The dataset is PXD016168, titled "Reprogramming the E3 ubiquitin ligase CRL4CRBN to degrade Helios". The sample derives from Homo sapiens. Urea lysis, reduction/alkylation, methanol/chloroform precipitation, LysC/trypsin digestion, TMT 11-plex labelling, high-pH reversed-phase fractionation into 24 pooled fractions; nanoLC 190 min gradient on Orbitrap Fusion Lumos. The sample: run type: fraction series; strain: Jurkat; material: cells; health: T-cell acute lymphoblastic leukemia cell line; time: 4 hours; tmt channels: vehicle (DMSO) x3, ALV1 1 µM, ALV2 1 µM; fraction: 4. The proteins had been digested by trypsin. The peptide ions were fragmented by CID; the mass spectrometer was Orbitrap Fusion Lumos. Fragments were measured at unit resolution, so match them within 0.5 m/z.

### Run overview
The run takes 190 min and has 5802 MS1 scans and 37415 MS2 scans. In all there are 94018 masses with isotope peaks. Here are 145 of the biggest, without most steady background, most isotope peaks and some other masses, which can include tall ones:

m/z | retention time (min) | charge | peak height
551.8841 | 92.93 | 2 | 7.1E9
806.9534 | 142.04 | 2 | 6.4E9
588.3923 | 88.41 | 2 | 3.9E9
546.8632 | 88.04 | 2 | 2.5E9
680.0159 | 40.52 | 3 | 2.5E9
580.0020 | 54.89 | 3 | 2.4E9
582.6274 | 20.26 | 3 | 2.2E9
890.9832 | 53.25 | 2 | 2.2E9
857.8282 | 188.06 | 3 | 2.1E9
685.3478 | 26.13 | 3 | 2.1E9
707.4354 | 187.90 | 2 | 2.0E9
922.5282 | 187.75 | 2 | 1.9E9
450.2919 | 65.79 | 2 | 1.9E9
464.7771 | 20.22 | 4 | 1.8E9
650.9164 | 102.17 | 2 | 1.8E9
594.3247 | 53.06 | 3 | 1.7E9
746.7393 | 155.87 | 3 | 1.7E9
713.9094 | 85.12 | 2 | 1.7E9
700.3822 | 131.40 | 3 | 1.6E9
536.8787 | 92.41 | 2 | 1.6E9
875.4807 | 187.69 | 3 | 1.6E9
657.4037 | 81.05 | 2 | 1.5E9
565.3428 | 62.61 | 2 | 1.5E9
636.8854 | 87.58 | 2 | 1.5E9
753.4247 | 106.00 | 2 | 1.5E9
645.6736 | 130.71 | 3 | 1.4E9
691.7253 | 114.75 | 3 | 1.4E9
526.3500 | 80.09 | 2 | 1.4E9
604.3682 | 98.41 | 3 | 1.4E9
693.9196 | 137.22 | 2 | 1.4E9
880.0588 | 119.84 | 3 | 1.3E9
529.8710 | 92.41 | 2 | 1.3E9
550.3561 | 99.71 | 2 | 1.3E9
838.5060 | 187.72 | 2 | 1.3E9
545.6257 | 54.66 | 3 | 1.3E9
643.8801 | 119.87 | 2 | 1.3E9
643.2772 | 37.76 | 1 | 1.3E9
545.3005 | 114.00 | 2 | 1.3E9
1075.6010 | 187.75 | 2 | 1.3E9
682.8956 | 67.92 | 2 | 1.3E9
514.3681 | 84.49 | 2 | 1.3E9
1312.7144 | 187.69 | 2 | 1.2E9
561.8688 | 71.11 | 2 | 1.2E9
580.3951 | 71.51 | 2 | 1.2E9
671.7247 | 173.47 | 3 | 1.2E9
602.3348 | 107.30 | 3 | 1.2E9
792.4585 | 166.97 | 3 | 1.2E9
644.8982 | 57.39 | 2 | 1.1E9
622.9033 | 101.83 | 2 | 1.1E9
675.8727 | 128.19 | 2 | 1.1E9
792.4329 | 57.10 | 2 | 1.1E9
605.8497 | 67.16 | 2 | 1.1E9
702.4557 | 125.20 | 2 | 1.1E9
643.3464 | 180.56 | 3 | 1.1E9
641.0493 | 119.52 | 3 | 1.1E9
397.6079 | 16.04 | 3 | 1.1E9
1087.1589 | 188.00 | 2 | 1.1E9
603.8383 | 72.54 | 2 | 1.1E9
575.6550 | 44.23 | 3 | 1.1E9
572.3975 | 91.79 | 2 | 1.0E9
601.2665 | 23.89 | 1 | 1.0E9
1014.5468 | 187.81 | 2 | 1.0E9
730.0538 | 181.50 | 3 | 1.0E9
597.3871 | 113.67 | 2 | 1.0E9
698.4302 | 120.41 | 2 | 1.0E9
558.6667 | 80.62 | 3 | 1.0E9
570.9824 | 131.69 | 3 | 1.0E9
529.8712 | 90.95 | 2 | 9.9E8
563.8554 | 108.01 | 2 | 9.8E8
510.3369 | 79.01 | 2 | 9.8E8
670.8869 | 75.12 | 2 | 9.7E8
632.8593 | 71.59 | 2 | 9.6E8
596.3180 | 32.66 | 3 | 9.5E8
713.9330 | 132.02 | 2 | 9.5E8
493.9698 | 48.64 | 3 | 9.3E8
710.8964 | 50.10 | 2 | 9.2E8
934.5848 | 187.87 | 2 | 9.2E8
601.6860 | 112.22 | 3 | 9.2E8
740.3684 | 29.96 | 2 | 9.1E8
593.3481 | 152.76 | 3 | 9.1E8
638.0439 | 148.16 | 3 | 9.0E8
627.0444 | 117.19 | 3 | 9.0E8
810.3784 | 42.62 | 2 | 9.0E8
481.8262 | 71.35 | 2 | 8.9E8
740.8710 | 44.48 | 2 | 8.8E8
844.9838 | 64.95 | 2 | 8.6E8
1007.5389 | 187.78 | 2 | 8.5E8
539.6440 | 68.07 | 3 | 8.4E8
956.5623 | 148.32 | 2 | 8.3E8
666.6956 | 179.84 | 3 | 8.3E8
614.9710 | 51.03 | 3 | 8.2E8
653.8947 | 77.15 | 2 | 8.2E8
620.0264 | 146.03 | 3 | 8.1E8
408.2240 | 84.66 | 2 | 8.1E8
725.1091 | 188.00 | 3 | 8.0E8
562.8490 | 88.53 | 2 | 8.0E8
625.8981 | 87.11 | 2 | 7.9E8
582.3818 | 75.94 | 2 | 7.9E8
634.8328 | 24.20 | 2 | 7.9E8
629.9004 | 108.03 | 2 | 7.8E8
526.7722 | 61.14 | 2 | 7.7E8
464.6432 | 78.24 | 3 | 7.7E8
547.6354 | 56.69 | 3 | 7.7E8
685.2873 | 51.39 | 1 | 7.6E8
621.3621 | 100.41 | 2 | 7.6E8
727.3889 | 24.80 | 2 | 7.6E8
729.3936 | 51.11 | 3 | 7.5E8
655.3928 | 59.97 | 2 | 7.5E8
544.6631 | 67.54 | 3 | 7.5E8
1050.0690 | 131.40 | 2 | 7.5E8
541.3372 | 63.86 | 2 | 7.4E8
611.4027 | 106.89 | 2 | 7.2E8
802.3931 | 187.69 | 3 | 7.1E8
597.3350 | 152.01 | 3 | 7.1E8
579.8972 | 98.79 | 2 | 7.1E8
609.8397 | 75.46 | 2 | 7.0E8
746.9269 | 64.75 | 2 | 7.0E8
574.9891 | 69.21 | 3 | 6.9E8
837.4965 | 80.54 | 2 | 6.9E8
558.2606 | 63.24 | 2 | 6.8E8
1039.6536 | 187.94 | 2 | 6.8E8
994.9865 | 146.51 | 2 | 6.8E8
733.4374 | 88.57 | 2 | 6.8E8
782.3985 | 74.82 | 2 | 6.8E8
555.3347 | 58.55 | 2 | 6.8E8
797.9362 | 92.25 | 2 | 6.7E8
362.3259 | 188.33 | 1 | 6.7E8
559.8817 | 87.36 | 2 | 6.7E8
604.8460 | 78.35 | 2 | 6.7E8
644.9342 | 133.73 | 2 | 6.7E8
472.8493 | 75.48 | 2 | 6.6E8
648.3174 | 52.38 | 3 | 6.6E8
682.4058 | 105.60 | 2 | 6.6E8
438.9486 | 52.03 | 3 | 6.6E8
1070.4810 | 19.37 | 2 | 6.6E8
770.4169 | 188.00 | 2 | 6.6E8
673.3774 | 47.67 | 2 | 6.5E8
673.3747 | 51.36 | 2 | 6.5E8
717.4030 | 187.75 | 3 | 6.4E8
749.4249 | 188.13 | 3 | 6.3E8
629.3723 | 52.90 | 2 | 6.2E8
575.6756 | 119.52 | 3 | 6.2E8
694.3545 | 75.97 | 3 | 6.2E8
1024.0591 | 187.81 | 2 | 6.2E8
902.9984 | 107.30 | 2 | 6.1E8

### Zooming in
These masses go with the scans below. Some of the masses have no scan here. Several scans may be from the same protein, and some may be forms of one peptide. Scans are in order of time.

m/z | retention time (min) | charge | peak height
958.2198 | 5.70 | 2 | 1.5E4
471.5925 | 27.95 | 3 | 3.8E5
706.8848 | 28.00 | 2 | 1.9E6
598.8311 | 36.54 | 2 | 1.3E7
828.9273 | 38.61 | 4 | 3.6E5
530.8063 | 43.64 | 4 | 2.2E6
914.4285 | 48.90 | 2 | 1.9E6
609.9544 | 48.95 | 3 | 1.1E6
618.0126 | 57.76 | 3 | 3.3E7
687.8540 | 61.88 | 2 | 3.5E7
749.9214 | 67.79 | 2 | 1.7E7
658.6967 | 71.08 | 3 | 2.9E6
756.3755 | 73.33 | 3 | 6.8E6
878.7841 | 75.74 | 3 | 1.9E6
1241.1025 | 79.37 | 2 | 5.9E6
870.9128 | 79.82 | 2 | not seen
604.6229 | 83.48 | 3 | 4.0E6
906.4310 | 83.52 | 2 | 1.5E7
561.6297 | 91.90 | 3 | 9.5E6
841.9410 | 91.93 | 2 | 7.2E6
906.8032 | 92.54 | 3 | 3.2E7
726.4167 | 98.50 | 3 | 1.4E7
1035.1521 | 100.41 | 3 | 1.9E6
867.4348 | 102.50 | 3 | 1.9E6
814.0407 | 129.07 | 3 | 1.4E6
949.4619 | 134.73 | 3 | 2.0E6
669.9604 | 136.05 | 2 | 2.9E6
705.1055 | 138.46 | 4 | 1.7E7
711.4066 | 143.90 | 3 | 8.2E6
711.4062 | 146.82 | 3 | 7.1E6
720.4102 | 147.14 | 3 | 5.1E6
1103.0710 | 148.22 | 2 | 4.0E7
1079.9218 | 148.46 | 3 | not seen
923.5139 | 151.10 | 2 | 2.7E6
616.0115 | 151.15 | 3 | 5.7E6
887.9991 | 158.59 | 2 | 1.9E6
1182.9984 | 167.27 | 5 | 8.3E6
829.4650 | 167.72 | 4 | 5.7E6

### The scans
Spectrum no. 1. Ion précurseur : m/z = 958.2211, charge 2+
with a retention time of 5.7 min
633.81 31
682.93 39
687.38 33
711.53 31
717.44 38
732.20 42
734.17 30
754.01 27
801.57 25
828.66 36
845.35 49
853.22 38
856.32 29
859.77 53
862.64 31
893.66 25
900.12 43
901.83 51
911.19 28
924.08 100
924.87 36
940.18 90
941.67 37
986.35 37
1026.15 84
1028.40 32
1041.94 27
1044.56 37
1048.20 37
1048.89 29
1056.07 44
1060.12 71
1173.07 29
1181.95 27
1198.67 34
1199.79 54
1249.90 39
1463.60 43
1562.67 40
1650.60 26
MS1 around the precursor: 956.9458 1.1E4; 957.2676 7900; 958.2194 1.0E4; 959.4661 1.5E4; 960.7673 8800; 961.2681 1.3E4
Marked peaks: nothing assigned
Top hit: not identified

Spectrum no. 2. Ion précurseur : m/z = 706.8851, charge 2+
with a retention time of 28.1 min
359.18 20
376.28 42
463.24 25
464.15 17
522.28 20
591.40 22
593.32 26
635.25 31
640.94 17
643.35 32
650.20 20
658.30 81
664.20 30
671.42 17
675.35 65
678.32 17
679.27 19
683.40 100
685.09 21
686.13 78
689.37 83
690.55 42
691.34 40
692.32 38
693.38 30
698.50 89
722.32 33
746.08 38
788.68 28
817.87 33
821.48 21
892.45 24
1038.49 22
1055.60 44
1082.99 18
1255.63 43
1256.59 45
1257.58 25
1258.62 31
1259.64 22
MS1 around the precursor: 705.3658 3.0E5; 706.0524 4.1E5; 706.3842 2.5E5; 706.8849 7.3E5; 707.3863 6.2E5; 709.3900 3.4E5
Marked peaks: 376.28 is y_1 +K[TMT6plex], 635.25 is y_3 +MQ, 692.32 is y_4 +G, 359.18 is b_1 +[TMT6plex]-E, 522.28 is b_2 +Y, 593.32 is b_3 +A, 892.45 is b_6-NH3
Top hit: [TMT6plex]-EYAQGMQK[TMT6plex]
Confidence in the match: confident

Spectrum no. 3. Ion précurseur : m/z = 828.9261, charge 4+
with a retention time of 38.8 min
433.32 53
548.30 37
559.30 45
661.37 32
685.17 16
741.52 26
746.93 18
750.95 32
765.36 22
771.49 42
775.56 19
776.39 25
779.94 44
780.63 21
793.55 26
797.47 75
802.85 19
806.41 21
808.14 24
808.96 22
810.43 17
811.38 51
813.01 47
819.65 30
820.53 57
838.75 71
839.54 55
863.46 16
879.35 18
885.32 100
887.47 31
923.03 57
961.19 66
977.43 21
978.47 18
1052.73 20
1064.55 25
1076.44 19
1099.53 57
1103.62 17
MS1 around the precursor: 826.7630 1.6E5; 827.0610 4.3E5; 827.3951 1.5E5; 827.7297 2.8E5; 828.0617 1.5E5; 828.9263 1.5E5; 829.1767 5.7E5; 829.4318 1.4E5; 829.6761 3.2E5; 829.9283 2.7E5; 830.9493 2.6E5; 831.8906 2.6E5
Marked peaks: 433.32 is y_2 +GK[TMT6plex], 548.30 is y_3 +N[Deamidated], 661.37 is y_4 +I, 776.39 is y_5 +D, 863.46 is y_6 +S, 977.43 is y_7 +N, 1064.55 is y_8 +S, 819.65 is y_13++, 746.93 is y_16+++ +WGK[TMT6plex], 838.75 is b_12++, 810.43 is y_13-H2O++
Top hit: [TMT6plex]-STSNGVNGEWGK[TMT6plex]PPNQHSNSDIN[Deamidated]GK[TMT6plex]
Confidence in the match: confident

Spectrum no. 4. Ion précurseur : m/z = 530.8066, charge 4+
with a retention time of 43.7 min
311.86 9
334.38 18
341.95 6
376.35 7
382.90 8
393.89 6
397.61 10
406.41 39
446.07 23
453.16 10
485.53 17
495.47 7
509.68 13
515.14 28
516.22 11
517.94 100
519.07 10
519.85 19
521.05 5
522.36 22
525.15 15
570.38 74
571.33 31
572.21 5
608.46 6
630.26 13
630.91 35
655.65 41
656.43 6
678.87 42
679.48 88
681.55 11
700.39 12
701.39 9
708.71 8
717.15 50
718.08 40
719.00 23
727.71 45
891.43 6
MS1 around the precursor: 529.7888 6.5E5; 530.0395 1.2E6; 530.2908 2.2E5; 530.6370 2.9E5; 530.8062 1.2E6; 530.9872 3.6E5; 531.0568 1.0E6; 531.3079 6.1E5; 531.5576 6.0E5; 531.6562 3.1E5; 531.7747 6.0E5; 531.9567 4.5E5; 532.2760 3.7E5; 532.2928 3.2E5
Marked peaks: 376.35 is y_1 +K[TMT6plex], 406.41 is y_5++, 630.26 is y_9++, 678.87 is y_10++ +P, 453.16 is y_10+++, 727.71 is y_11++ +P, 485.53 is y_11+++, 517.94 is y_12+++ +P, 570.38 is b_3 +[TMT6plex]-LLN, 334.38 is b_4++ +P, 655.65 is b_10++, 571.33 is b_3 iso1
Top hit: [TMT6plex]-LLNPPPPVHDPNHSK[TMT6plex]
Confidence in the match: probable

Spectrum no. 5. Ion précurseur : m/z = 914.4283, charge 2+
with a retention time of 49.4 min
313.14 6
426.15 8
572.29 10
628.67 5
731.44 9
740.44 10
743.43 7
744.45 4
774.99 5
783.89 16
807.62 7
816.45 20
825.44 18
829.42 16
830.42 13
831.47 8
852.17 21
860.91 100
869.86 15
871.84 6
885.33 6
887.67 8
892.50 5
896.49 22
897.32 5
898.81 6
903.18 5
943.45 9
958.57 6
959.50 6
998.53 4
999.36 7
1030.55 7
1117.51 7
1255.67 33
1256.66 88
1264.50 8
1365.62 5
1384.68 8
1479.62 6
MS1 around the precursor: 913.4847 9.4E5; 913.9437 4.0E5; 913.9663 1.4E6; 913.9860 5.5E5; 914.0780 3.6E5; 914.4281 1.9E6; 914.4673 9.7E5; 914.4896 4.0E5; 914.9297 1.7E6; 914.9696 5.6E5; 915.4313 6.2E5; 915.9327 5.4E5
Marked peaks: 885.33 is y_9, 999.36 is y_10 +N, 829.42 is b_5, 943.45 is b_6 +N, 1030.55 is b_7 +S, 1117.51 is b_8 +S, 1264.50 is b_9 +M[Oxidation], 1365.62 is b_10 +T, 1479.62 is b_11 +N
Top hit: [TMT6plex]-LEEDINSSM[Oxidation]TNSTAA
Confidence in the match: probable

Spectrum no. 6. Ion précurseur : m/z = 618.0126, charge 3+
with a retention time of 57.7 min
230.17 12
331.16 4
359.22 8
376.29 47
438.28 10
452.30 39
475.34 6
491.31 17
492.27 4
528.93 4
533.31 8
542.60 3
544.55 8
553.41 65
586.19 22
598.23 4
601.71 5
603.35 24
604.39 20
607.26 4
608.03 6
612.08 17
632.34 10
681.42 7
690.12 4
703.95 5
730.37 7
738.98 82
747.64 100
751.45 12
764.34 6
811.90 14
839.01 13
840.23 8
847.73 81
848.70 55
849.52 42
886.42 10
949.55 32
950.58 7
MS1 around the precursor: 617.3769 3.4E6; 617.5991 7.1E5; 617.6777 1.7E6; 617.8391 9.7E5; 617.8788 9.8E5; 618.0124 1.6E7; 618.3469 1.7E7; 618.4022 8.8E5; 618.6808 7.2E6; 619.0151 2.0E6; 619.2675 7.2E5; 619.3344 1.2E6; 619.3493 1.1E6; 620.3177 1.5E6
Marked peaks: 376.29 is y_1 +K[TMT6plex], 491.31 is y_2 +D, 751.45 is y_4 +FL, 949.55 is y_6 +PT, 475.34 is y_6++, 553.41 is y_7++ +R, 703.95 is y_10++ +SVD, 747.64 is y_11++ +S, 359.22 is b_1 +[TMT6plex]-E, 533.31 is b_3 +SS, 632.34 is b_4 +V, 452.30 is b_6++ +DR, 681.42 is b_10++, 738.98 is b_11++ +D, 886.42 is b_6-NH3, 331.16 is a_1, 612.08 is p-H2O+++, 492.27 is y_2 iso1, 950.58 is y_6 iso1
Top hit: [TMT6plex]-ESSVDRPTFLDK[TMT6plex]
Confidence in the match: confident

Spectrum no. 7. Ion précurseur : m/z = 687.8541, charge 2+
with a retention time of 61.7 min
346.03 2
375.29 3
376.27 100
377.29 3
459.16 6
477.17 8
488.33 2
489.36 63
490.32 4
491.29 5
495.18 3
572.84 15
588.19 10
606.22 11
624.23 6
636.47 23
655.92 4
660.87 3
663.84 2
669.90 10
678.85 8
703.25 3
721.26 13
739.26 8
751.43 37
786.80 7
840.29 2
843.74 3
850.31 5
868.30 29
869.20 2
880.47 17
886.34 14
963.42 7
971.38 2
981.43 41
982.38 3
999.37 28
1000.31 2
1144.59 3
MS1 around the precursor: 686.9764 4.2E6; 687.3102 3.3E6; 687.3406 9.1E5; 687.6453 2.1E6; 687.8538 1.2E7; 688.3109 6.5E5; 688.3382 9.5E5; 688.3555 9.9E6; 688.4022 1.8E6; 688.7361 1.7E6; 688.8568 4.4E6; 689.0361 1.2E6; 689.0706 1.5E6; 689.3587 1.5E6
Marked peaks: nothing assigned
Top hit: no confident match

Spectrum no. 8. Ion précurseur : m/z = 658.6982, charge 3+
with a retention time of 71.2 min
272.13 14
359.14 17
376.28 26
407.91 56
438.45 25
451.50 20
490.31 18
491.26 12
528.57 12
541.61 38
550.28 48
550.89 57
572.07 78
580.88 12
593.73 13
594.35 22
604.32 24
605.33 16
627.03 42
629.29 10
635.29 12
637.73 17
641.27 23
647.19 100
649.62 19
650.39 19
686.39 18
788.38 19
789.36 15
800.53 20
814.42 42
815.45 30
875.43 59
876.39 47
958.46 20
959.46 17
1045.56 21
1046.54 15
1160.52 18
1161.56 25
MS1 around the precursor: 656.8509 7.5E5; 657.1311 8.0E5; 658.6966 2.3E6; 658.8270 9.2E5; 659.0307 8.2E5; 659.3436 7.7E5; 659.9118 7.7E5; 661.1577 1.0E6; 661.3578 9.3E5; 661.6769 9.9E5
Marked peaks: 376.28 is y_1 +K[TMT6plex], 490.31 is y_2 +N, 604.32 is y_3 +N, 814.42 is y_5 +PL, 407.91 is y_5++, 451.50 is y_6++ +S, 550.28 is y_8++ +PT, 593.73 is y_9++ +S, 650.39 is y_10++ +L, 788.38 is b_5, 875.43 is b_6 +S, 1160.52 is b_9 +PTS, 580.88 is b_9++, 629.29 is b_10++ +P, 572.07 is b_9-H2O++, 359.14 is y_1-NH3 or y_4++
Top hit: [TMT6plex]-TC[Carbamidomethyl]PSLSPTSPLNNK[TMT6plex]
Confidence in the match: confident

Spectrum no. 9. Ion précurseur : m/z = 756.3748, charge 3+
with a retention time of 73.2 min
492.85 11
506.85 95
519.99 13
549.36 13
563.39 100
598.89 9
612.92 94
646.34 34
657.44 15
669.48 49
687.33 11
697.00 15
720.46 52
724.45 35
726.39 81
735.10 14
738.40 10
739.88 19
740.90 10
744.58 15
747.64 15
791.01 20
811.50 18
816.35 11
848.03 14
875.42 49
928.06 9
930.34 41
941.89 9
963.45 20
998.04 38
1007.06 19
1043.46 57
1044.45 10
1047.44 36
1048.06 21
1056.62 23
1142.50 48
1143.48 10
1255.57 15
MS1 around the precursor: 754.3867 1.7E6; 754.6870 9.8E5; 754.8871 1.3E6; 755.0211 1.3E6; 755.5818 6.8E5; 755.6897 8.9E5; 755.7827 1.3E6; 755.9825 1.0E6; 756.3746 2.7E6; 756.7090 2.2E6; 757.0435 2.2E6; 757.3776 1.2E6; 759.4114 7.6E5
Marked peaks: 687.33 is y_6, 816.35 is y_7 +E, 930.34 is y_8 +N, 1043.46 is y_9 +L, 1142.50 is y_10 +V, 1255.57 is y_11 +L, 697.00 is y_12++ +H, 811.50 is y_14++ +TQ, 646.34 is b_4, 875.42 is b_6 +TQ, 506.85 is b_7++ +H, 563.39 is b_8++ +L, 612.92 is b_9++ +V, 669.48 is b_10++ +L, 726.39 is b_11++ +N, 791.01 is b_12++ +E, 848.03 is b_13++ +N, 928.06 is b_14++ +C[Carbamidomethyl], 963.45 is b_15++ +A, 1007.06 is b_16++ +S, 1056.62 is b_17++ +V, 998.04 is b_16-H2O++, 1044.45 is y_9 iso1, 1143.48 is y_10 iso1
Top hit: [TMT6plex]-FGPDTQHLVLNENC[Carbamidomethyl]ASVH
Confidence in the match: confident

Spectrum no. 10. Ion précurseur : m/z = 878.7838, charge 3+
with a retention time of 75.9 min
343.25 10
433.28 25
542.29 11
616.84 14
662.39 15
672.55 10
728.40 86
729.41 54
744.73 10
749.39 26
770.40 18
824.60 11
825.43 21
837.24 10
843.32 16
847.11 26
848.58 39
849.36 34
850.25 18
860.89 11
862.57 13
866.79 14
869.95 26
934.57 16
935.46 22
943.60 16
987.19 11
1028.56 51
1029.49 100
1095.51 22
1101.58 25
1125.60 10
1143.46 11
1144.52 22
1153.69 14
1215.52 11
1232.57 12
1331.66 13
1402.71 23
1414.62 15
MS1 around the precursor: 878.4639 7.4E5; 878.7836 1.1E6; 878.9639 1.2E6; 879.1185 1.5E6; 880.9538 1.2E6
Marked peaks: 433.28 is y_2 +GK[TMT6plex], 662.39 is y_5 +GGD, 749.39 is y_6 +S, 848.58 is y_7 +V, 935.46 is y_8 +S, 1095.51 is y_9 +C[Carbamidomethyl], 1232.57 is y_10 +H, 616.84 is y_10++, 824.60 is y_15++, 1153.69 is y_22++, 1331.66 is b_12, 1402.71 is b_13 +A, 770.40 is b_14++ +H, 943.60 is b_17++ +C[Carbamidomethyl]SV, 987.19 is b_18++ +S, 1101.58 is b_21++ +GGD, 1215.52 is y_10-NH3, 728.40 is y_13-H2O++, 825.43 is b_6-H2O, 934.57 is b_17-H2O++, 1144.52 is y_22-H2O++ or b_10-NH3
Top hit: [TMT6plex]-VWGVATGSSSGLAHC[Carbamidomethyl]SVSGGDGK[TMT6plex]
Confidence in the match: confident

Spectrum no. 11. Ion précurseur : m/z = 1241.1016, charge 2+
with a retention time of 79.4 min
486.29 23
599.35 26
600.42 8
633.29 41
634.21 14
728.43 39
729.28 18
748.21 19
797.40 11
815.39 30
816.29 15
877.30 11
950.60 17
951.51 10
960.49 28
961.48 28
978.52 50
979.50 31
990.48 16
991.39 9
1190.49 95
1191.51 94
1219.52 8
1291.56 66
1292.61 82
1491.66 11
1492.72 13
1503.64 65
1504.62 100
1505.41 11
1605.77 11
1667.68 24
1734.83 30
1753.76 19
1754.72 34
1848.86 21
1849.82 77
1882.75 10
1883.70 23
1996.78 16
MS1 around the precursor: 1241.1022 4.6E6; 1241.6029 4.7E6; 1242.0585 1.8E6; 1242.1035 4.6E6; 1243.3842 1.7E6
Marked peaks: 633.29 is y_5, 748.21 is y_6 +D, 877.30 is y_7 +E, 990.48 is y_8 +L, 1190.49 is y_10 +SI, 1503.64 is y_13 +PTD, 1753.76 is y_15 +SY, 1882.75 is y_16 +E, 486.29 is b_2 +[TMT6plex]-QQ, 599.35 is b_3 +I, 728.43 is b_4 +E, 815.39 is b_5 +S, 978.52 is b_6 +Y, 1291.56 is b_9 +PTD, 1491.66 is b_11 +SI, 1848.86 is b_14 +LED, 797.40 is b_5-H2O, 960.49 is b_6-H2O, 950.60 is a_6, 600.42 is b_3 iso1, 634.21 is y_5 iso1, 729.28 is b_4 iso1, 816.29 is b_5 iso1, 979.50 is b_6 iso1, 991.39 is y_8 iso1, 1492.72 is b_11 iso1
Top hit: [TMT6plex]-QQIESYPTDSILEDQSDQR
Confidence in the match: confident

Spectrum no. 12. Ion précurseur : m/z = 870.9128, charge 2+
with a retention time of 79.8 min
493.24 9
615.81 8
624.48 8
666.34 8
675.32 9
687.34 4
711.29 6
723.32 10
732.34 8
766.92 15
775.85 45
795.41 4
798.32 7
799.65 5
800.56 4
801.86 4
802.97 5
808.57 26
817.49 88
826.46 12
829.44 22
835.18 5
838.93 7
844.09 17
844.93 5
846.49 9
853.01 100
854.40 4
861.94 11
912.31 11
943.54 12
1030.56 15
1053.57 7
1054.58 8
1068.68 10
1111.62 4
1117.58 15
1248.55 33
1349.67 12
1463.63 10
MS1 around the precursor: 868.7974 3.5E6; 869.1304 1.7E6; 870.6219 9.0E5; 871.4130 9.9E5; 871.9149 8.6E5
Compared with scan 5, the neutral mass is about 87.03 Da lighter. The peaks in common include scan 5's b_5, b_6, b_7 and b_8. Moved by the same mass: scan 5's y_9 to 798.32 (y_8 here), y_10 to 912.31 (y_9 here).
Marked peaks: 493.24 is y_5, 624.48 is y_6 +M, 711.29 is y_7 +S, 798.32 is y_8 +S, 912.31 is y_9 +N, 829.44 is b_5, 943.54 is b_6 +N, 1030.56 is b_7 +S, 1117.58 is b_8 +S, 1248.55 is b_9 +M, 1349.67 is b_10 +T, 1463.63 is b_11 +N, 861.94 is p-H2O++
Top hit: [TMT6plex]-LEEDINSSMTNSTA
Confidence in the match: confident

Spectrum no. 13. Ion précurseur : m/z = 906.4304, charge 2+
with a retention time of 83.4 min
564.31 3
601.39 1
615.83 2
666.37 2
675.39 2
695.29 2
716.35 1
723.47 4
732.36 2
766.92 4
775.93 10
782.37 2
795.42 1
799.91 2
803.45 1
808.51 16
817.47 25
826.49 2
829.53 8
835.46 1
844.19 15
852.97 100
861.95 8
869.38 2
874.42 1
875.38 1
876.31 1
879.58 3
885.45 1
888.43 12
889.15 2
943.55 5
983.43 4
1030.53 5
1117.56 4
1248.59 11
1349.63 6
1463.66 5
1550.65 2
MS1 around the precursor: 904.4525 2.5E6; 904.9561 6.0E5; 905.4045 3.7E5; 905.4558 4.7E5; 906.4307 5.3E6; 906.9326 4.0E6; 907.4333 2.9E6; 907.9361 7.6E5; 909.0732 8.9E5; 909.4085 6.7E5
Compared with scan 5, this peptide measures about 16.00 Da lighter. Recurring here: scan 5's b_5, b_6, b_7 and b_8. Moved by the same mass: scan 5's b_9 to 1248.59, b_10 to 1349.63, b_11 to 1463.66, y_9 to 869.38, y_10 to 983.43.
Marked peaks: 564.31 is y_6, 869.38 is y_9 +SSM, 983.43 is y_10 +N, 601.39 is b_3 +[TMT6plex]-LEE, 716.35 is b_4 +D, 829.53 is b_5 +I, 943.55 is b_6 +N, 1030.53 is b_7 +S, 1117.56 is b_8 +S, 1248.59 is b_9 +M, 1349.63 is b_10 +T, 1463.66 is b_11 +N, 1550.65 is b_12 +S
Top hit: [TMT6plex]-LEEDINSSMTNSTAA
Confidence in the match: confident

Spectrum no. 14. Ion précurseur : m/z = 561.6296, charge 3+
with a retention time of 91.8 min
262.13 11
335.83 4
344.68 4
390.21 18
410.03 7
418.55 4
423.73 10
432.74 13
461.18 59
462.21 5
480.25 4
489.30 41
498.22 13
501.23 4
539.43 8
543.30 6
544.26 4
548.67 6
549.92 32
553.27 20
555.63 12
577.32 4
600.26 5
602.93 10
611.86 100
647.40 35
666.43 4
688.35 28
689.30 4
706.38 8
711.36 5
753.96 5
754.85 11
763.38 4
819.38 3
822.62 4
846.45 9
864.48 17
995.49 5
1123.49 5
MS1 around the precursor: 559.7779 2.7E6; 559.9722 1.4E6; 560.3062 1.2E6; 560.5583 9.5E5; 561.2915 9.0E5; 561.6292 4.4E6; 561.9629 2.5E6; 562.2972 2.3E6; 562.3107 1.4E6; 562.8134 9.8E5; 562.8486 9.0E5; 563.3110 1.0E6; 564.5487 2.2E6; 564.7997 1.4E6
Marked peaks: 262.13 is y_2 +SR, 390.21 is y_3 +Q, 461.18 is y_4 +A, 688.35 is y_6 +QV, 344.68 is y_6++, 819.38 is y_7 +M, 489.30 is y_9++ +GT, 577.32 is b_3 +[TMT6plex]-SFL, 706.38 is b_4 +E, 763.38 is b_5 +G, 864.48 is b_6 +T, 432.74 is b_6++, 995.49 is b_7 +M, 498.22 is b_7++, 1123.49 is b_8 +Q, 611.86 is b_9++ +V, 647.40 is b_10++ +A, 711.36 is b_11++ +Q, 754.85 is b_12++ +S, 543.30 is y_5-NH3, 335.83 is y_6-H2O++, 480.25 is y_9-H2O++, 846.45 is b_6-H2O, 423.73 is b_6-H2O++, 553.27 is b_8-H2O++, 602.93 is b_9-H2O++, 555.63 is p-H2O+++, 462.21 is y_4 iso1, 689.30 is y_6 iso1
Top hit: [TMT6plex]-SFLEGTMQVAQSR
Confidence in the match: confident

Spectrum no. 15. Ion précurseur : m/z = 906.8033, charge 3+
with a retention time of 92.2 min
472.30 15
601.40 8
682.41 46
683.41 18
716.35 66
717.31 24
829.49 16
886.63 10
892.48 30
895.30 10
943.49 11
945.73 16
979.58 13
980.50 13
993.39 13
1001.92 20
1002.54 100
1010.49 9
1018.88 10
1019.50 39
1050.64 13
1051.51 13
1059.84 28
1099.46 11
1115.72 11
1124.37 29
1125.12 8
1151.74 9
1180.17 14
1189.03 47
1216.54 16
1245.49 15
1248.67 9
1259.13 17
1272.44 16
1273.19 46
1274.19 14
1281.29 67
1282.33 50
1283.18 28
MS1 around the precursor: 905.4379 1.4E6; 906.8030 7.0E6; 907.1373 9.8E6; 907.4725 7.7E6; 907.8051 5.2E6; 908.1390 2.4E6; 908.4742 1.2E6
Against scan 13, the neutral mass is about 906.54 Da heavier. The peaks in common include scan 13's b_3, b_4, b_5, b_6 and b_9.
Marked peaks: 682.41 is y_6, 945.73 is y_18++, 1001.92 is y_19++ +I, 1059.84 is y_20++ +D, 1124.37 is y_21++ +E, 1189.03 is y_22++ +E, 472.30 is b_2 +[TMT6plex]-LE, 601.40 is b_3 +E, 716.35 is b_4 +D, 829.49 is b_5 +I, 943.49 is b_6 +N, 1248.67 is b_9 +SSM, 1018.88 is b_17++, 1216.54 is b_21++, 1272.44 is b_22++ +L, 979.58 is y_9-NH3, 1099.46 is b_8-H2O, 1050.64 is y_10-NH3 or y_20-H2O++, 683.41 is y_6 iso1, 717.31 is b_4 iso1
Top hit: [TMT6plex]-LEEDINSSMTNSTAASRPPVTLR
Confidence in the match: confident

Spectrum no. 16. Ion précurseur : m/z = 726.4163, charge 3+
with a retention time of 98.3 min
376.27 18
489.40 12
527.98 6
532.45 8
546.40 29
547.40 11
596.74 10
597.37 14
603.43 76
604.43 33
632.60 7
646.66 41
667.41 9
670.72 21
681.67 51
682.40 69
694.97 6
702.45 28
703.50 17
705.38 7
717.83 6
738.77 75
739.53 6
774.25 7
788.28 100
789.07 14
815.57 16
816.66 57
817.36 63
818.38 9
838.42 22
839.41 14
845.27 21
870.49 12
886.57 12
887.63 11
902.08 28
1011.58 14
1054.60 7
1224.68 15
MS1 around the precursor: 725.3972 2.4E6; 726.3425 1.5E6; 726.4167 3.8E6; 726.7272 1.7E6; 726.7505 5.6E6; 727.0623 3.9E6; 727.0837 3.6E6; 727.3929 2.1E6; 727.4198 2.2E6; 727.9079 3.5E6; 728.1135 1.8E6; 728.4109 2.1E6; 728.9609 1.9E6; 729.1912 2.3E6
Marked peaks: 376.27 is y_1 +K[TMT6plex], 489.40 is y_2 +L, 546.40 is y_3 +G, 603.43 is y_4 +G, 702.45 is y_5 +V, 815.57 is y_6 +L, 886.57 is y_7 +A, 670.72 is y_12++, 838.42 is b_6, 532.45 is b_9++ +PGA, 596.74 is b_10++ +E, 646.66 is b_11++ +V, 681.67 is b_12++ +A, 788.28 is b_14++ +LV, 816.66 is b_15++ +G, 845.27 is b_16++ +G, 738.77 is b_13++ or y_13++, 547.40 is y_3 iso1, 604.43 is y_4 iso1, 839.41 is b_6 iso1
Top hit: [TMT6plex]-EDVAGHPGAEVALVGGLK[TMT6plex]
Confidence in the match: confident

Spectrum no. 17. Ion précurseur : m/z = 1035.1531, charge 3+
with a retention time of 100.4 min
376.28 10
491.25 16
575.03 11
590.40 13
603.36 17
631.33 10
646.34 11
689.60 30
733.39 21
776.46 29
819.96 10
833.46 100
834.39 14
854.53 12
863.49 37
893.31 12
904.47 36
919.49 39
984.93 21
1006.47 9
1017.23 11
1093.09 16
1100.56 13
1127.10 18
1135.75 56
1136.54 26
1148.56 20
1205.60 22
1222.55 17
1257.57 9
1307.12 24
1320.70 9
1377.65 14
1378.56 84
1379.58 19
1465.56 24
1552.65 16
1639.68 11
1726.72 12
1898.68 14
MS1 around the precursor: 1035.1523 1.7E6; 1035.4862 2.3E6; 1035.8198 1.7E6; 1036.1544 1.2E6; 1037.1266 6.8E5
Marked peaks: 376.28 is y_1 +K[TMT6plex], 491.25 is y_2 +D, 590.40 is y_3 +V, 833.46 is y_6 +GGE, 904.47 is y_7 +A, 1148.56 is y_9 +PF, 575.03 is y_9++, 1205.60 is y_10 +G, 603.36 is y_10++, 1320.70 is y_11 +D, 1377.65 is y_12 +G, 689.60 is y_12++, 819.96 is y_15++ +SSS, 863.49 is y_16++ +S, 984.93 is y_19++ +SGV, 1093.09 is y_21++ +SE, 646.34 is b_4, 919.49 is b_6 +SW, 1006.47 is b_7 +S, 1222.55 is b_9 +ES, 1378.56 is b_11 +GV, 1465.56 is b_12 +S, 1552.65 is b_13 +S, 1639.68 is b_14 +S, 1726.72 is b_15 +S, 1898.68 is b_17 +GD, 1100.56 is b_20++ +GPF, 1135.75 is b_21++ +A, 1257.57 is b_24++ +GGE, 1307.12 is b_25++ +V, 854.53 is y_16-H2O++, 1127.10 is b_21-H2O++, 776.46 is y_5 or y_14++, 834.39 is y_6 iso1, 1379.58 is b_11 iso1
Top hit: [TMT6plex]-SEEASWSESGVSSSSGDGPFAGGEVDK[TMT6plex]
Confidence in the match: confident

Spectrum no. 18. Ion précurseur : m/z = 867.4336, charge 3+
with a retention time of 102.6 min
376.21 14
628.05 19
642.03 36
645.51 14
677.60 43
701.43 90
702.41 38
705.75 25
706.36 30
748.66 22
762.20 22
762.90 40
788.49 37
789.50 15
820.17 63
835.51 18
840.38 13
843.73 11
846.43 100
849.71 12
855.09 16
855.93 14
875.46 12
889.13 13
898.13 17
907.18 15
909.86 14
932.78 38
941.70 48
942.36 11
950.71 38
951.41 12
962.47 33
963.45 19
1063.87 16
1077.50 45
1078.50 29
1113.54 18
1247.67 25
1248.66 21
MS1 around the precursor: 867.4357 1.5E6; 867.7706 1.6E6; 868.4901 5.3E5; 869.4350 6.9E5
Marked peaks: 376.21 is y_1 +K[TMT6plex], 701.43 is y_4 +PEV, 788.49 is y_5 +S, 875.46 is y_6 +S, 962.47 is y_7 +S, 1077.50 is y_8 +D, 1247.67 is y_10 +GI, 642.03 is b_10++, 677.60 is b_11++ +A, 705.75 is b_12++ +G, 820.17 is b_14++ +ID, 907.18 is b_16++ +SS, 950.71 is b_17++ +S, 1063.87 is b_19++ +PE, 898.13 is b_16-H2O++, 762.20 is y_13++ or b_13++, 702.41 is y_4 iso1, 789.50 is y_5 iso1, 963.45 is y_7 iso1, 1248.66 is y_10 iso1
Top hit: [TMT6plex]-FAM[Oxidation]MHGGTGFAGIDSSSPEVK[TMT6plex]
Confidence in the match: possible
Other candidates: [TMT6plex]-FAMM[Oxidation]HGGTGFAGIDSSSPEVK[TMT6plex] [possible]
Positional isomers that this scan does not fully resolve.

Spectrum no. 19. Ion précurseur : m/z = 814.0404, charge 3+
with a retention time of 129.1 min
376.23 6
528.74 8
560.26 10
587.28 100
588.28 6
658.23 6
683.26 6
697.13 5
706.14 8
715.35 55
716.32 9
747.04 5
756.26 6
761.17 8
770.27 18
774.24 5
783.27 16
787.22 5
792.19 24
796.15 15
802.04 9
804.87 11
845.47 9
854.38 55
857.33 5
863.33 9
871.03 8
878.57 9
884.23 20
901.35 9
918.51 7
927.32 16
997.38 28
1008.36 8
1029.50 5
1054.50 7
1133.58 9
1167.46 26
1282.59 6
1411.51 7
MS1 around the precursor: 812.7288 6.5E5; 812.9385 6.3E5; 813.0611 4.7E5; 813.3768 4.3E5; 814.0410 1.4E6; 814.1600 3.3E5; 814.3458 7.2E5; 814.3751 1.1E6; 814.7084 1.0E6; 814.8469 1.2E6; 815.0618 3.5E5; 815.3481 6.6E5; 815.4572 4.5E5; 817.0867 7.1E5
Marked peaks: 587.28 is y_4, 715.35 is y_5 +Q, 901.35 is y_7 +SV, 1029.50 is y_8 +Q, 658.23 is b_3 +[TMT6plex]-C[Carbamidomethyl]ST[Phospho], 884.23 is b_5 +PE, 997.38 is b_6 +L, 1054.50 is b_7 +G, 1167.46 is b_8 +L, 1282.59 is b_9 +D, 1411.51 is b_10 +E, 706.14 is b_10++, 770.27 is b_11++ +Q, 863.33 is b_13++ +SV, 927.32 is b_14++ +Q, 1133.58 is b_17++ +PWE, 560.26 is b_3-H3PO4, 804.87 is b_12-H2O++, 854.38 is b_13-H2O++, 878.57 is b_14-H3PO4++, 918.51 is b_14-H2O++, 588.28 is y_4 iso1, 716.32 is y_5 iso1
Top hit: [TMT6plex]-C[Carbamidomethyl]ST[Phospho]PELGLDEQSVQPWER
Confidence in the match: possible
Other candidates: [TMT6plex]-C[Carbamidomethyl]S[Phospho]TPELGLDEQSVQPWER [possible]
Positional isomers that this scan does not fully resolve.

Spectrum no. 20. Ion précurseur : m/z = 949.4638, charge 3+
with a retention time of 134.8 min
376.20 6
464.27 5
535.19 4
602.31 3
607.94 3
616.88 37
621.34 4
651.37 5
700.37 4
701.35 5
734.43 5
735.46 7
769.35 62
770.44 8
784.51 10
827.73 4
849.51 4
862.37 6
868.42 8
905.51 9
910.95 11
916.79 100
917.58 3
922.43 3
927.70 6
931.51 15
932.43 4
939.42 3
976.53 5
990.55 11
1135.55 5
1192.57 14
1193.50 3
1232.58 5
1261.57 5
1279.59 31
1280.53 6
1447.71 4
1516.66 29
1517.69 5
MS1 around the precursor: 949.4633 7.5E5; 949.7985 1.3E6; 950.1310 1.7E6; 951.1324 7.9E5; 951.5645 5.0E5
Marked peaks: 535.19 is y_4, 769.35 is y_6 +PH, 868.42 is y_7 +V, 939.42 is y_8 +A, 1135.55 is y_10 +PV, 1232.58 is y_11 +P, 616.88 is y_11++, 700.37 is y_12++ +S[Phospho], 784.51 is y_14++ +PA, 827.73 is y_15++ +S, 621.34 is b_3 +[TMT6plex]-YDL, 734.43 is b_4 +I, 862.37 is b_5 +Q, 976.53 is b_6 +N, 1192.57 is b_8 +SE, 1279.59 is b_9 +S, 1447.71 is b_11 +PA, 922.43 is y_8-NH3, 607.94 is y_11-H2O++, 651.37 is y_12-H3PO4++, 735.46 is y_14-H3PO4++, 1261.57 is b_9-H2O, 1516.66 is b_12-H3PO4, 916.79 is p-H3PO4+++, 770.44 is y_6 iso1, 1193.50 is b_8 iso1, 1280.53 is b_9 iso1, 1517.69 is b_12-H3PO4 iso1
Top hit: [TMT6plex]-YDLIQNSESPAS[Phospho]PPVAVPHSWSR
Confidence in the match: confident

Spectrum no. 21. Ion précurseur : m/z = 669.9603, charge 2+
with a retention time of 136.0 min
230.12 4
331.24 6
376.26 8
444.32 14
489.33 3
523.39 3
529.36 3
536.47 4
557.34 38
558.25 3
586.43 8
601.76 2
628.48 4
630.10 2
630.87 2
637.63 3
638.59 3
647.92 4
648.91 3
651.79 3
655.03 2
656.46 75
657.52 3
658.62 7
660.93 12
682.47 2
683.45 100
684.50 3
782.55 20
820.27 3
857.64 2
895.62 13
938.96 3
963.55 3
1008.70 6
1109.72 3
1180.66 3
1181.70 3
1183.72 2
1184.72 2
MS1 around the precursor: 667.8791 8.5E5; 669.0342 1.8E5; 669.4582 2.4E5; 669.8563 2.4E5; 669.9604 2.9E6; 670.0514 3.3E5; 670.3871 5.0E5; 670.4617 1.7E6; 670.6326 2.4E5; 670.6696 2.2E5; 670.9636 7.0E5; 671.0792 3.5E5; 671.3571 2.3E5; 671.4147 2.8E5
Marked peaks: 376.26 is y_1 +K[TMT6plex], 489.33 is y_2 +L, 586.43 is y_3 +P, 683.45 is y_4 +P, 782.55 is y_5 +V, 895.62 is y_6 +I, 1008.70 is y_7 +I, 331.24 is b_1 +[TMT6plex]-T, 444.32 is b_2 +I, 557.34 is b_3 +I, 656.46 is b_4 +V, 963.55 is b_7 +PPL, 638.59 is b_4-H2O, 529.36 is a_3, 628.48 is a_4, 660.93 is p-H2O++, 558.25 is b_3 iso1, 657.52 is b_4 iso1, 684.50 is y_4 iso1
Top hit: [TMT6plex]-TIIVPPLK[TMT6plex]
Confidence in the match: confident

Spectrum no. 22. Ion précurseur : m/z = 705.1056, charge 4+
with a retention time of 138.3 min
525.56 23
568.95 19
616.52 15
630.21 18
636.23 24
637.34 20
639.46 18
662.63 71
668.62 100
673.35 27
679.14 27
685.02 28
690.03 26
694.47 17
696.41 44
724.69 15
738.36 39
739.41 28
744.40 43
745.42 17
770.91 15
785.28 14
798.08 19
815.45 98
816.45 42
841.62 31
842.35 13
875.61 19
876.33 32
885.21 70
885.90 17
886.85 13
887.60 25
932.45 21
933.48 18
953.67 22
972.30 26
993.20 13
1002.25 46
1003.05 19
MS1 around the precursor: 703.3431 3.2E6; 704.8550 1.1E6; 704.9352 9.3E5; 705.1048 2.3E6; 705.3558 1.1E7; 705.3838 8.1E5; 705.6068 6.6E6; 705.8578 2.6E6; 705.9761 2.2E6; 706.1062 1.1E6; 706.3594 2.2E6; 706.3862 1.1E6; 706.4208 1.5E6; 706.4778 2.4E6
Marked peaks: 637.34 is y_5, 738.36 is y_6 +T, 932.45 is y_8 +GH, 841.62 is y_14++, 885.21 is y_15++ +S, 953.67 is y_16++ +H, 1002.25 is y_17++ +P, 668.62 is y_17+++, 673.35 is b_4, 744.40 is b_5 +A, 815.45 is b_6 +A, 525.56 is b_8++ +PH, 568.95 is b_9++ +S, 690.03 is b_11++ +IE, 972.30 is b_16++, 798.08 is b_13-H2O++, 745.42 is b_5 iso1, 816.45 is b_6 iso1
Top hit: [TMT6plex]-VSWAAAPHSIESFC[Carbamidomethyl]LGHTEFVSR
Confidence in the match: confident

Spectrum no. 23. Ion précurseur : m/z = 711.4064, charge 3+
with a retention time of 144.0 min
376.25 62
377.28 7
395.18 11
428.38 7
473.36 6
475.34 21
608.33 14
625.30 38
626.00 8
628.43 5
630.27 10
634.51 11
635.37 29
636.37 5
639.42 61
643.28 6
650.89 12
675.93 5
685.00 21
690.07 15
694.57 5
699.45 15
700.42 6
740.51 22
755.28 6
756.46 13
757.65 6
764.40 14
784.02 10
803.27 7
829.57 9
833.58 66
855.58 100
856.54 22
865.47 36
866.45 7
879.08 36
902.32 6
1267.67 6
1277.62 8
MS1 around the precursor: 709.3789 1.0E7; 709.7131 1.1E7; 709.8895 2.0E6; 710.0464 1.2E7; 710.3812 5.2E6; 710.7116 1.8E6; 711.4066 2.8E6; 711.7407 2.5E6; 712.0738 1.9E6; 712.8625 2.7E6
Marked peaks: 376.25 is y_1 +K[TMT6plex], 475.34 is y_2 +V, 635.37 is y_3 +C[Carbamidomethyl], 764.40 is y_4 +E, 865.47 is y_5 +T, 1277.62 is y_9, 639.42 is y_9++, 628.43 is b_4, 699.45 is b_5 +A, 756.46 is b_6 +G, 855.58 is b_7 +V, 428.38 is b_7++, 1267.67 is b_11, 634.51 is b_11++, 685.00 is b_12++ +T, 829.57 is b_14++ +EC[Carbamidomethyl], 879.08 is b_15++ +V, 630.27 is y_9-H2O++, 625.30 is b_11-H2O++, 675.93 is b_12-H2O++, 740.51 is b_13-H2O++, 377.28 is y_1 iso1, 636.37 is y_3 iso1, 700.42 is b_5 iso1, 757.65 is b_6 iso1, 856.54 is b_7 iso1, 866.45 is y_5 iso1
Top hit: [TMT6plex]-AITIAGVPQ[Deamidated]SVTEC[Carbamidomethyl]VK[TMT6plex]
Confidence in the match: probable

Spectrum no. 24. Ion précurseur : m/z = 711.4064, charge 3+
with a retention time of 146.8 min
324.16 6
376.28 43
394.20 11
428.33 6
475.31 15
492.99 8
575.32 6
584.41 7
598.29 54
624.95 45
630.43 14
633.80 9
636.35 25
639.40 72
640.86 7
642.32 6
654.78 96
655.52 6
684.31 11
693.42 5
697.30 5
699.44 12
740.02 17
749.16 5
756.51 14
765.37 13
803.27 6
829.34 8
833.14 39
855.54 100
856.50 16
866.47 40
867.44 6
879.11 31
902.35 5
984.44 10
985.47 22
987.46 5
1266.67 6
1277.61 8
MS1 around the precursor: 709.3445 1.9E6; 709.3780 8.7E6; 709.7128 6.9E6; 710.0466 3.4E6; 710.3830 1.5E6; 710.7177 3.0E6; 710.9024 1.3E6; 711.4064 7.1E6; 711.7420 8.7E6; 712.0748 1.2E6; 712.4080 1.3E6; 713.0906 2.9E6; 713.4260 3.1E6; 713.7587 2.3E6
Marked peaks: nothing assigned
Top hit: unassigned

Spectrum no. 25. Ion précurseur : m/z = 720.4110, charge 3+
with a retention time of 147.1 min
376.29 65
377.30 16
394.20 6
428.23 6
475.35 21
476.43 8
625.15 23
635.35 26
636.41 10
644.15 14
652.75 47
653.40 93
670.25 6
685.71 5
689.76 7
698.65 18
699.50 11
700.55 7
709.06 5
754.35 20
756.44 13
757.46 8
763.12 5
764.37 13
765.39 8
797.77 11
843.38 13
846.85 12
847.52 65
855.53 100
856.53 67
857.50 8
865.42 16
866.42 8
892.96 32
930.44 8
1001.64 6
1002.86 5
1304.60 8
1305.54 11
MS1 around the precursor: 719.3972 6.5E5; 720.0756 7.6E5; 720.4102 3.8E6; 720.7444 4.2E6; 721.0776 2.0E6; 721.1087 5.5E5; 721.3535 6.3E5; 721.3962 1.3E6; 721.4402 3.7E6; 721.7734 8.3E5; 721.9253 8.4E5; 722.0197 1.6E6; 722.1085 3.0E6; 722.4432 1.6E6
Against scan 23, the neutral mass is about 27.01 Da heavier. The peaks in common include scan 23's b_6, b_7, b_7++, y_1, y_2, y_3, y_4 and y_5. Moved by the same mass, divided by the ion's charge: that scan's b_12++ to 698.65, b_14++ to 843.38, b_15++ to 892.96, y_9 to 1304.60, y_9++ to 652.75.
Marked peaks: 376.29 is y_1 +K[TMT6plex], 475.35 is y_2 +V, 635.35 is y_3 +C[Carbamidomethyl], 764.37 is y_4 +E, 865.42 is y_5 +T, 1304.60 is y_9, 652.75 is y_9++, 930.44 is y_15++, 756.44 is b_6, 855.53 is b_7 +V, 428.23 is b_7++, 698.65 is b_12++, 763.12 is b_13++ +E, 843.38 is b_14++ +C[Carbamidomethyl], 892.96 is b_15++ +V, 377.30 is y_1 iso1, 476.43 is y_2 iso1, 636.41 is y_3 iso1, 765.39 is y_4 iso1, 856.53 is b_7 iso1, 866.42 is y_5 iso1
Top hit: [TMT6plex]-AITIAGVPQS[Formyl]VTEC[Carbamidomethyl]VK[TMT6plex]
Confidence in the match: probable

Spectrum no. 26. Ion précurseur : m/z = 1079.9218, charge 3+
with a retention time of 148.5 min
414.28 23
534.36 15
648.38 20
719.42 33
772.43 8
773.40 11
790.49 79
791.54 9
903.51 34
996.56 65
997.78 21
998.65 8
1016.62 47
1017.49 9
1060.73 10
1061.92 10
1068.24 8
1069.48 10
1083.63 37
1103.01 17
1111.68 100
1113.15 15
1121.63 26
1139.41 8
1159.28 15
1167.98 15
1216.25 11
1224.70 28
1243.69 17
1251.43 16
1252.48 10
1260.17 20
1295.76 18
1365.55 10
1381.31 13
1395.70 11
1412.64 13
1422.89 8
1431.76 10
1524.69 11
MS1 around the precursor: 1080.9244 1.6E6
Marked peaks: 534.36 is y_3 +GTK[TMT6plex], 648.38 is y_4 +N, 719.42 is y_5 +A, 790.49 is y_6 +A, 903.51 is y_7 +I, 1016.62 is y_8 +L, 1243.69 is y_10 +NI, 1121.63 is y_21++, 1412.64 is y_27++, 414.28 is b_2 +[TMT6plex]-LA, 996.56 is b_8, 1083.63 is b_9 +S, 1395.70 is b_13, 1524.69 is b_14 +E, 1111.68 is b_21++, 1167.98 is b_22++ +L, 1224.70 is b_23++ +I, 1260.17 is b_24++ +A, 1295.76 is b_25++ +A, 1381.31 is b_27++ +NG, 1431.76 is b_28++ +T, 772.43 is y_6-H2O, 773.40 is y_6-NH3, 1159.28 is b_22-H2O++, 1251.43 is b_24-H2O++, 1422.89 is b_28-H2O++, 1103.01 is b_21-H2O++ or b_21-NH3++, 791.54 is y_6 iso1, 1017.49 is y_8 iso1
Top hit: [TMT6plex]-LAPPSSTLSPGSAENNGNANILIAANGTK[TMT6plex]
Confidence in the match: probable

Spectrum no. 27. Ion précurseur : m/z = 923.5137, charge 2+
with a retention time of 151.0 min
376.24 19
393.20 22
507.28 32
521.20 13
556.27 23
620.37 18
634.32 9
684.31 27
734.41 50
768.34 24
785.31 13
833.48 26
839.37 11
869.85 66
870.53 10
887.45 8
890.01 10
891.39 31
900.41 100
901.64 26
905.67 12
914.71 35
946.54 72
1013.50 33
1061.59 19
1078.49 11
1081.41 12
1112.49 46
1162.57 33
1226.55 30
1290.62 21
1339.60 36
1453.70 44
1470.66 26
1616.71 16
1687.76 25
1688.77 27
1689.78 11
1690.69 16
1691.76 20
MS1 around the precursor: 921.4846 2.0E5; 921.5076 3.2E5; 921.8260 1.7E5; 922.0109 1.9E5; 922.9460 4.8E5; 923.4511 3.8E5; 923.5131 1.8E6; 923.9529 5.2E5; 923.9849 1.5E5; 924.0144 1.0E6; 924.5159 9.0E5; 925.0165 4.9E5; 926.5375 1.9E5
Marked peaks: 376.24 is y_1 +K[TMT6plex], 507.28 is y_2 +M, 620.37 is y_3 +I, 734.41 is y_4 +N, 833.48 is y_5 +V, 946.54 is y_6 +L, 1061.59 is y_7 +D, 1162.57 is y_8 +T, 1290.62 is y_9 +Q, 1453.70 is y_10 +Y, 393.20 is b_1 +[TMT6plex]-Y, 556.27 is b_2 +Y, 684.31 is b_3 +Q, 785.31 is b_4 +T, 900.41 is b_5 +D, 1013.50 is b_6 +L, 1112.49 is b_7 +V, 1226.55 is b_8 +N, 1339.60 is b_9 +I, 1470.66 is b_10 +M, 768.34 is b_4-NH3, 914.71 is p-H2O++
Top hit: [TMT6plex]-YYQTDLVNIMK[TMT6plex]
Confidence in the match: confident

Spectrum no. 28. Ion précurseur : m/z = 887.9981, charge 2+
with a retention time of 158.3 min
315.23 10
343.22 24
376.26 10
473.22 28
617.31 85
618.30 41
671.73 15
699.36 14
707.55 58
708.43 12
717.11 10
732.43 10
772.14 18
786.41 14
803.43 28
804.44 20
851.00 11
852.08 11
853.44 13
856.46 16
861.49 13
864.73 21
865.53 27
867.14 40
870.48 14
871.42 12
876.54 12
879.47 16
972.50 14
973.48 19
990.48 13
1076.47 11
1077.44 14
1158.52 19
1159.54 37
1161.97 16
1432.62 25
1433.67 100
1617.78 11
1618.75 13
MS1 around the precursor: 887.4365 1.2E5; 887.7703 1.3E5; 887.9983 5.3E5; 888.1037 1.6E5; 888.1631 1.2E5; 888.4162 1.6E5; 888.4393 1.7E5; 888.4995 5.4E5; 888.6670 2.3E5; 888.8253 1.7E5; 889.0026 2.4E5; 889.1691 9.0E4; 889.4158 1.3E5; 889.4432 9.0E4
Marked peaks: 376.26 is y_1 +K[TMT6plex], 617.31 is y_4 +PSG, 803.43 is y_5 +W, 1076.47 is y_7 +SW, 1432.62 is y_11, 717.11 is y_11++, 343.22 is b_1 +[TMT6plex]-L, 699.36 is b_5, 786.41 is b_6 +S, 972.50 is b_7 +W, 1158.52 is b_8 +W, 315.23 is a_1, 618.30 is y_4 iso1
Top hit: [TMT6plex]-LPTSASWWPSGK[TMT6plex]
Confidence in the match: confident

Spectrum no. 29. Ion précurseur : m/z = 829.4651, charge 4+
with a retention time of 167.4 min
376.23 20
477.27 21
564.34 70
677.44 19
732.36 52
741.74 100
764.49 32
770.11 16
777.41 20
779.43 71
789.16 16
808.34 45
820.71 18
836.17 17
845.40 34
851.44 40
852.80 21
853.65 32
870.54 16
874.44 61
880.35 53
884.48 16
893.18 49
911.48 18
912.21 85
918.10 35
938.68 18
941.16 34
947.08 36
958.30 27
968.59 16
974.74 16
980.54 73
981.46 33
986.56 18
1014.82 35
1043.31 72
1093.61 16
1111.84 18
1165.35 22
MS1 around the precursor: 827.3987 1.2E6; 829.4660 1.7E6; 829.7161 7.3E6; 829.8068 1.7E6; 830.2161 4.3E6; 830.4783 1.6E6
Marked peaks: 376.23 is y_1 +K[TMT6plex], 477.27 is y_2 +T, 564.34 is y_3 +S, 677.44 is y_4 +L, 764.49 is y_5 +S, 980.54 is y_7 +SE, 1093.61 is y_8 +I, 938.68 is y_16++, 1165.35 is y_20++, 777.41 is y_20+++, 986.56 is b_7, 789.16 is b_12++, 852.80 is b_14++ +GA, 958.30 is b_16++ +PI, 1014.82 is b_17++ +I, 1043.31 is b_18++ +G, 1111.84 is b_19++ +H, 741.74 is b_19+++, 779.43 is b_20+++ +I, 851.44 is b_22+++ +SE, 880.35 is b_23+++ +S, 918.10 is b_24+++ +L, 947.08 is b_25+++ +S, 968.59 is b_7-H2O, 808.34 is b_21+++ or b_13-H2O++, 981.46 is y_7 iso1
Top hit: [TMT6plex]-LIESVSQPLENHGAPIIGHISESLSTK[TMT6plex]
Confidence in the match: confident

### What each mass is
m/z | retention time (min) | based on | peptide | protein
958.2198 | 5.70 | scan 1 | unknown | -
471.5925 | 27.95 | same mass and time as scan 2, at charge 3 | [TMT6plex]-EYAQGMQK[TMT6plex] | FCHSD2
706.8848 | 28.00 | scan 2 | [TMT6plex]-EYAQGMQK[TMT6plex] | FCHSD2
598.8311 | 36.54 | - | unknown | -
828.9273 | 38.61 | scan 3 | [TMT6plex]-STSNGVNGEWGK[TMT6plex]PPNQHSNSDIN[Deamidated]GK[TMT6plex] | TNRC6C
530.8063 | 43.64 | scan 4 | [TMT6plex]-LLNPPPPVHDPNHSK[TMT6plex] | KANSL1
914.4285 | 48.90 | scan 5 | [TMT6plex]-LEEDINSSM[Oxidation]TNSTAA | PCBP1
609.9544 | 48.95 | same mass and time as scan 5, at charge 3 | [TMT6plex]-LEEDINSSM[Oxidation]TNSTAA | PCBP1
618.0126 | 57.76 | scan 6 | [TMT6plex]-ESSVDRPTFLDK[TMT6plex] | TNRC6C
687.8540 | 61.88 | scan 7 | unknown | -
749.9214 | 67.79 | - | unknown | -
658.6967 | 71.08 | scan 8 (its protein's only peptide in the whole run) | [TMT6plex]-TC[Carbamidomethyl]PSLSPTSPLNNK[TMT6plex] | PIAS1 (rests on one peptide)
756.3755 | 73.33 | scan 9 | [TMT6plex]-FGPDTQHLVLNENC[Carbamidomethyl]ASVH | ELAC2
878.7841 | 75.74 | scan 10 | [TMT6plex]-VWGVATGSSSGLAHC[Carbamidomethyl]SVSGGDGK[TMT6plex] | TNRC6C
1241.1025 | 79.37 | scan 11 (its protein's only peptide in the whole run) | [TMT6plex]-QQIESYPTDSILEDQSDQR | SMARCB1 (rests on one peptide)
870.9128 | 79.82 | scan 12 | [TMT6plex]-LEEDINSSMTNSTA | PCBP1
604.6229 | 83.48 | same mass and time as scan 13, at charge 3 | [TMT6plex]-LEEDINSSMTNSTAA | PCBP1
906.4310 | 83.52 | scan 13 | [TMT6plex]-LEEDINSSMTNSTAA | PCBP1
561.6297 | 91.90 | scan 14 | [TMT6plex]-SFLEGTMQVAQSR | FCHSD2
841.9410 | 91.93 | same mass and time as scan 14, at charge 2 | [TMT6plex]-SFLEGTMQVAQSR | FCHSD2
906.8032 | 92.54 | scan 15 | [TMT6plex]-LEEDINSSMTNSTAASRPPVTLR | PCBP1
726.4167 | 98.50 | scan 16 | [TMT6plex]-EDVAGHPGAEVALVGGLK[TMT6plex] | ANGEL2
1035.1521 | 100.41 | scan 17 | [TMT6plex]-SEEASWSESGVSSSSGDGPFAGGEVDK[TMT6plex] | GCC1
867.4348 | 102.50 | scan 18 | [TMT6plex]-FAM[Oxidation]MHGGTGFAGIDSSSPEVK[TMT6plex] (site uncertain) | PCBP1
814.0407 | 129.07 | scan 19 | [TMT6plex]-C[Carbamidomethyl]ST[Phospho]PELGLDEQSVQPWER (site uncertain) | KANSL1
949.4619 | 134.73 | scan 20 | [TMT6plex]-YDLIQNSESPAS[Phospho]PPVAVPHSWSR | TNRC6C
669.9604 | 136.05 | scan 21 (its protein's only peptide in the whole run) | [TMT6plex]-TIIVPPLK[TMT6plex] | HIPK1 (or a close relative) (rests on one peptide)
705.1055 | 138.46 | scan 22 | [TMT6plex]-VSWAAAPHSIESFC[Carbamidomethyl]LGHTEFVSR | WDR4
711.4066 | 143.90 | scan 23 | [TMT6plex]-AITIAGVPQ[Deamidated]SVTEC[Carbamidomethyl]VK[TMT6plex] | PCBP1
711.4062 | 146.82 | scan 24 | unknown | -
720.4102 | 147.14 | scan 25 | [TMT6plex]-AITIAGVPQS[Formyl]VTEC[Carbamidomethyl]VK[TMT6plex] | PCBP1
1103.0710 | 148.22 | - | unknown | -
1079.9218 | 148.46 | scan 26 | [TMT6plex]-LAPPSSTLSPGSAENNGNANILIAANGTK[TMT6plex] | KANSL1
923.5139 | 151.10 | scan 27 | [TMT6plex]-YYQTDLVNIMK[TMT6plex] | FCHSD2
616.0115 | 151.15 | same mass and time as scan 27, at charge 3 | [TMT6plex]-YYQTDLVNIMK[TMT6plex] | FCHSD2
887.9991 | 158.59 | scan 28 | [TMT6plex]-LPTSASWWPSGK[TMT6plex] | GCC1
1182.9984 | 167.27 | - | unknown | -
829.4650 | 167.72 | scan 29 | [TMT6plex]-LIESVSQPLENHGAPIIGHISESLSTK[TMT6plex] | KANSL1

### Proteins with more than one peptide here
- Scans 2, 14 and 27: 3 peptides of F-BAR and double SH3 domains protein 2 (FCHSD2, O94868). These scans cover residues 52-59, 89-101 and 225-235 of its 740 residues.
- Scans 3, 6, 10 and 20: 4 peptides of Trinucleotide repeat-containing gene 6C protein (TNRC6C, Q9HCJ0). These scans cover residues 261-283, 544-568, 1216-1227 and 1554-1576 of its 1936 residues.
- Scans 4, 19, 26 and 29: 4 peptides of KAT8 regulatory NSL complex subunit 1 (KANSL1, Q7Z3B3). These scans cover residues 22-50, 511-537, 771-785 and 1020-1037 of its 1105 residues.
- Scans 5, 12, 13, 15, 18, 23 and 25: 5 peptides of Poly(rC)-binding protein 1 (PCBP1, Q15365). These scans cover residues 79-101, 145-160 and 248-268 of its 356 residues.
- Scans 17 and 28: 2 peptides of GRIP and coiled-coil domain-containing protein 1 (GCC1, Q96CN9). These scans cover residues 130-156 and 763-774 of its 775 residues.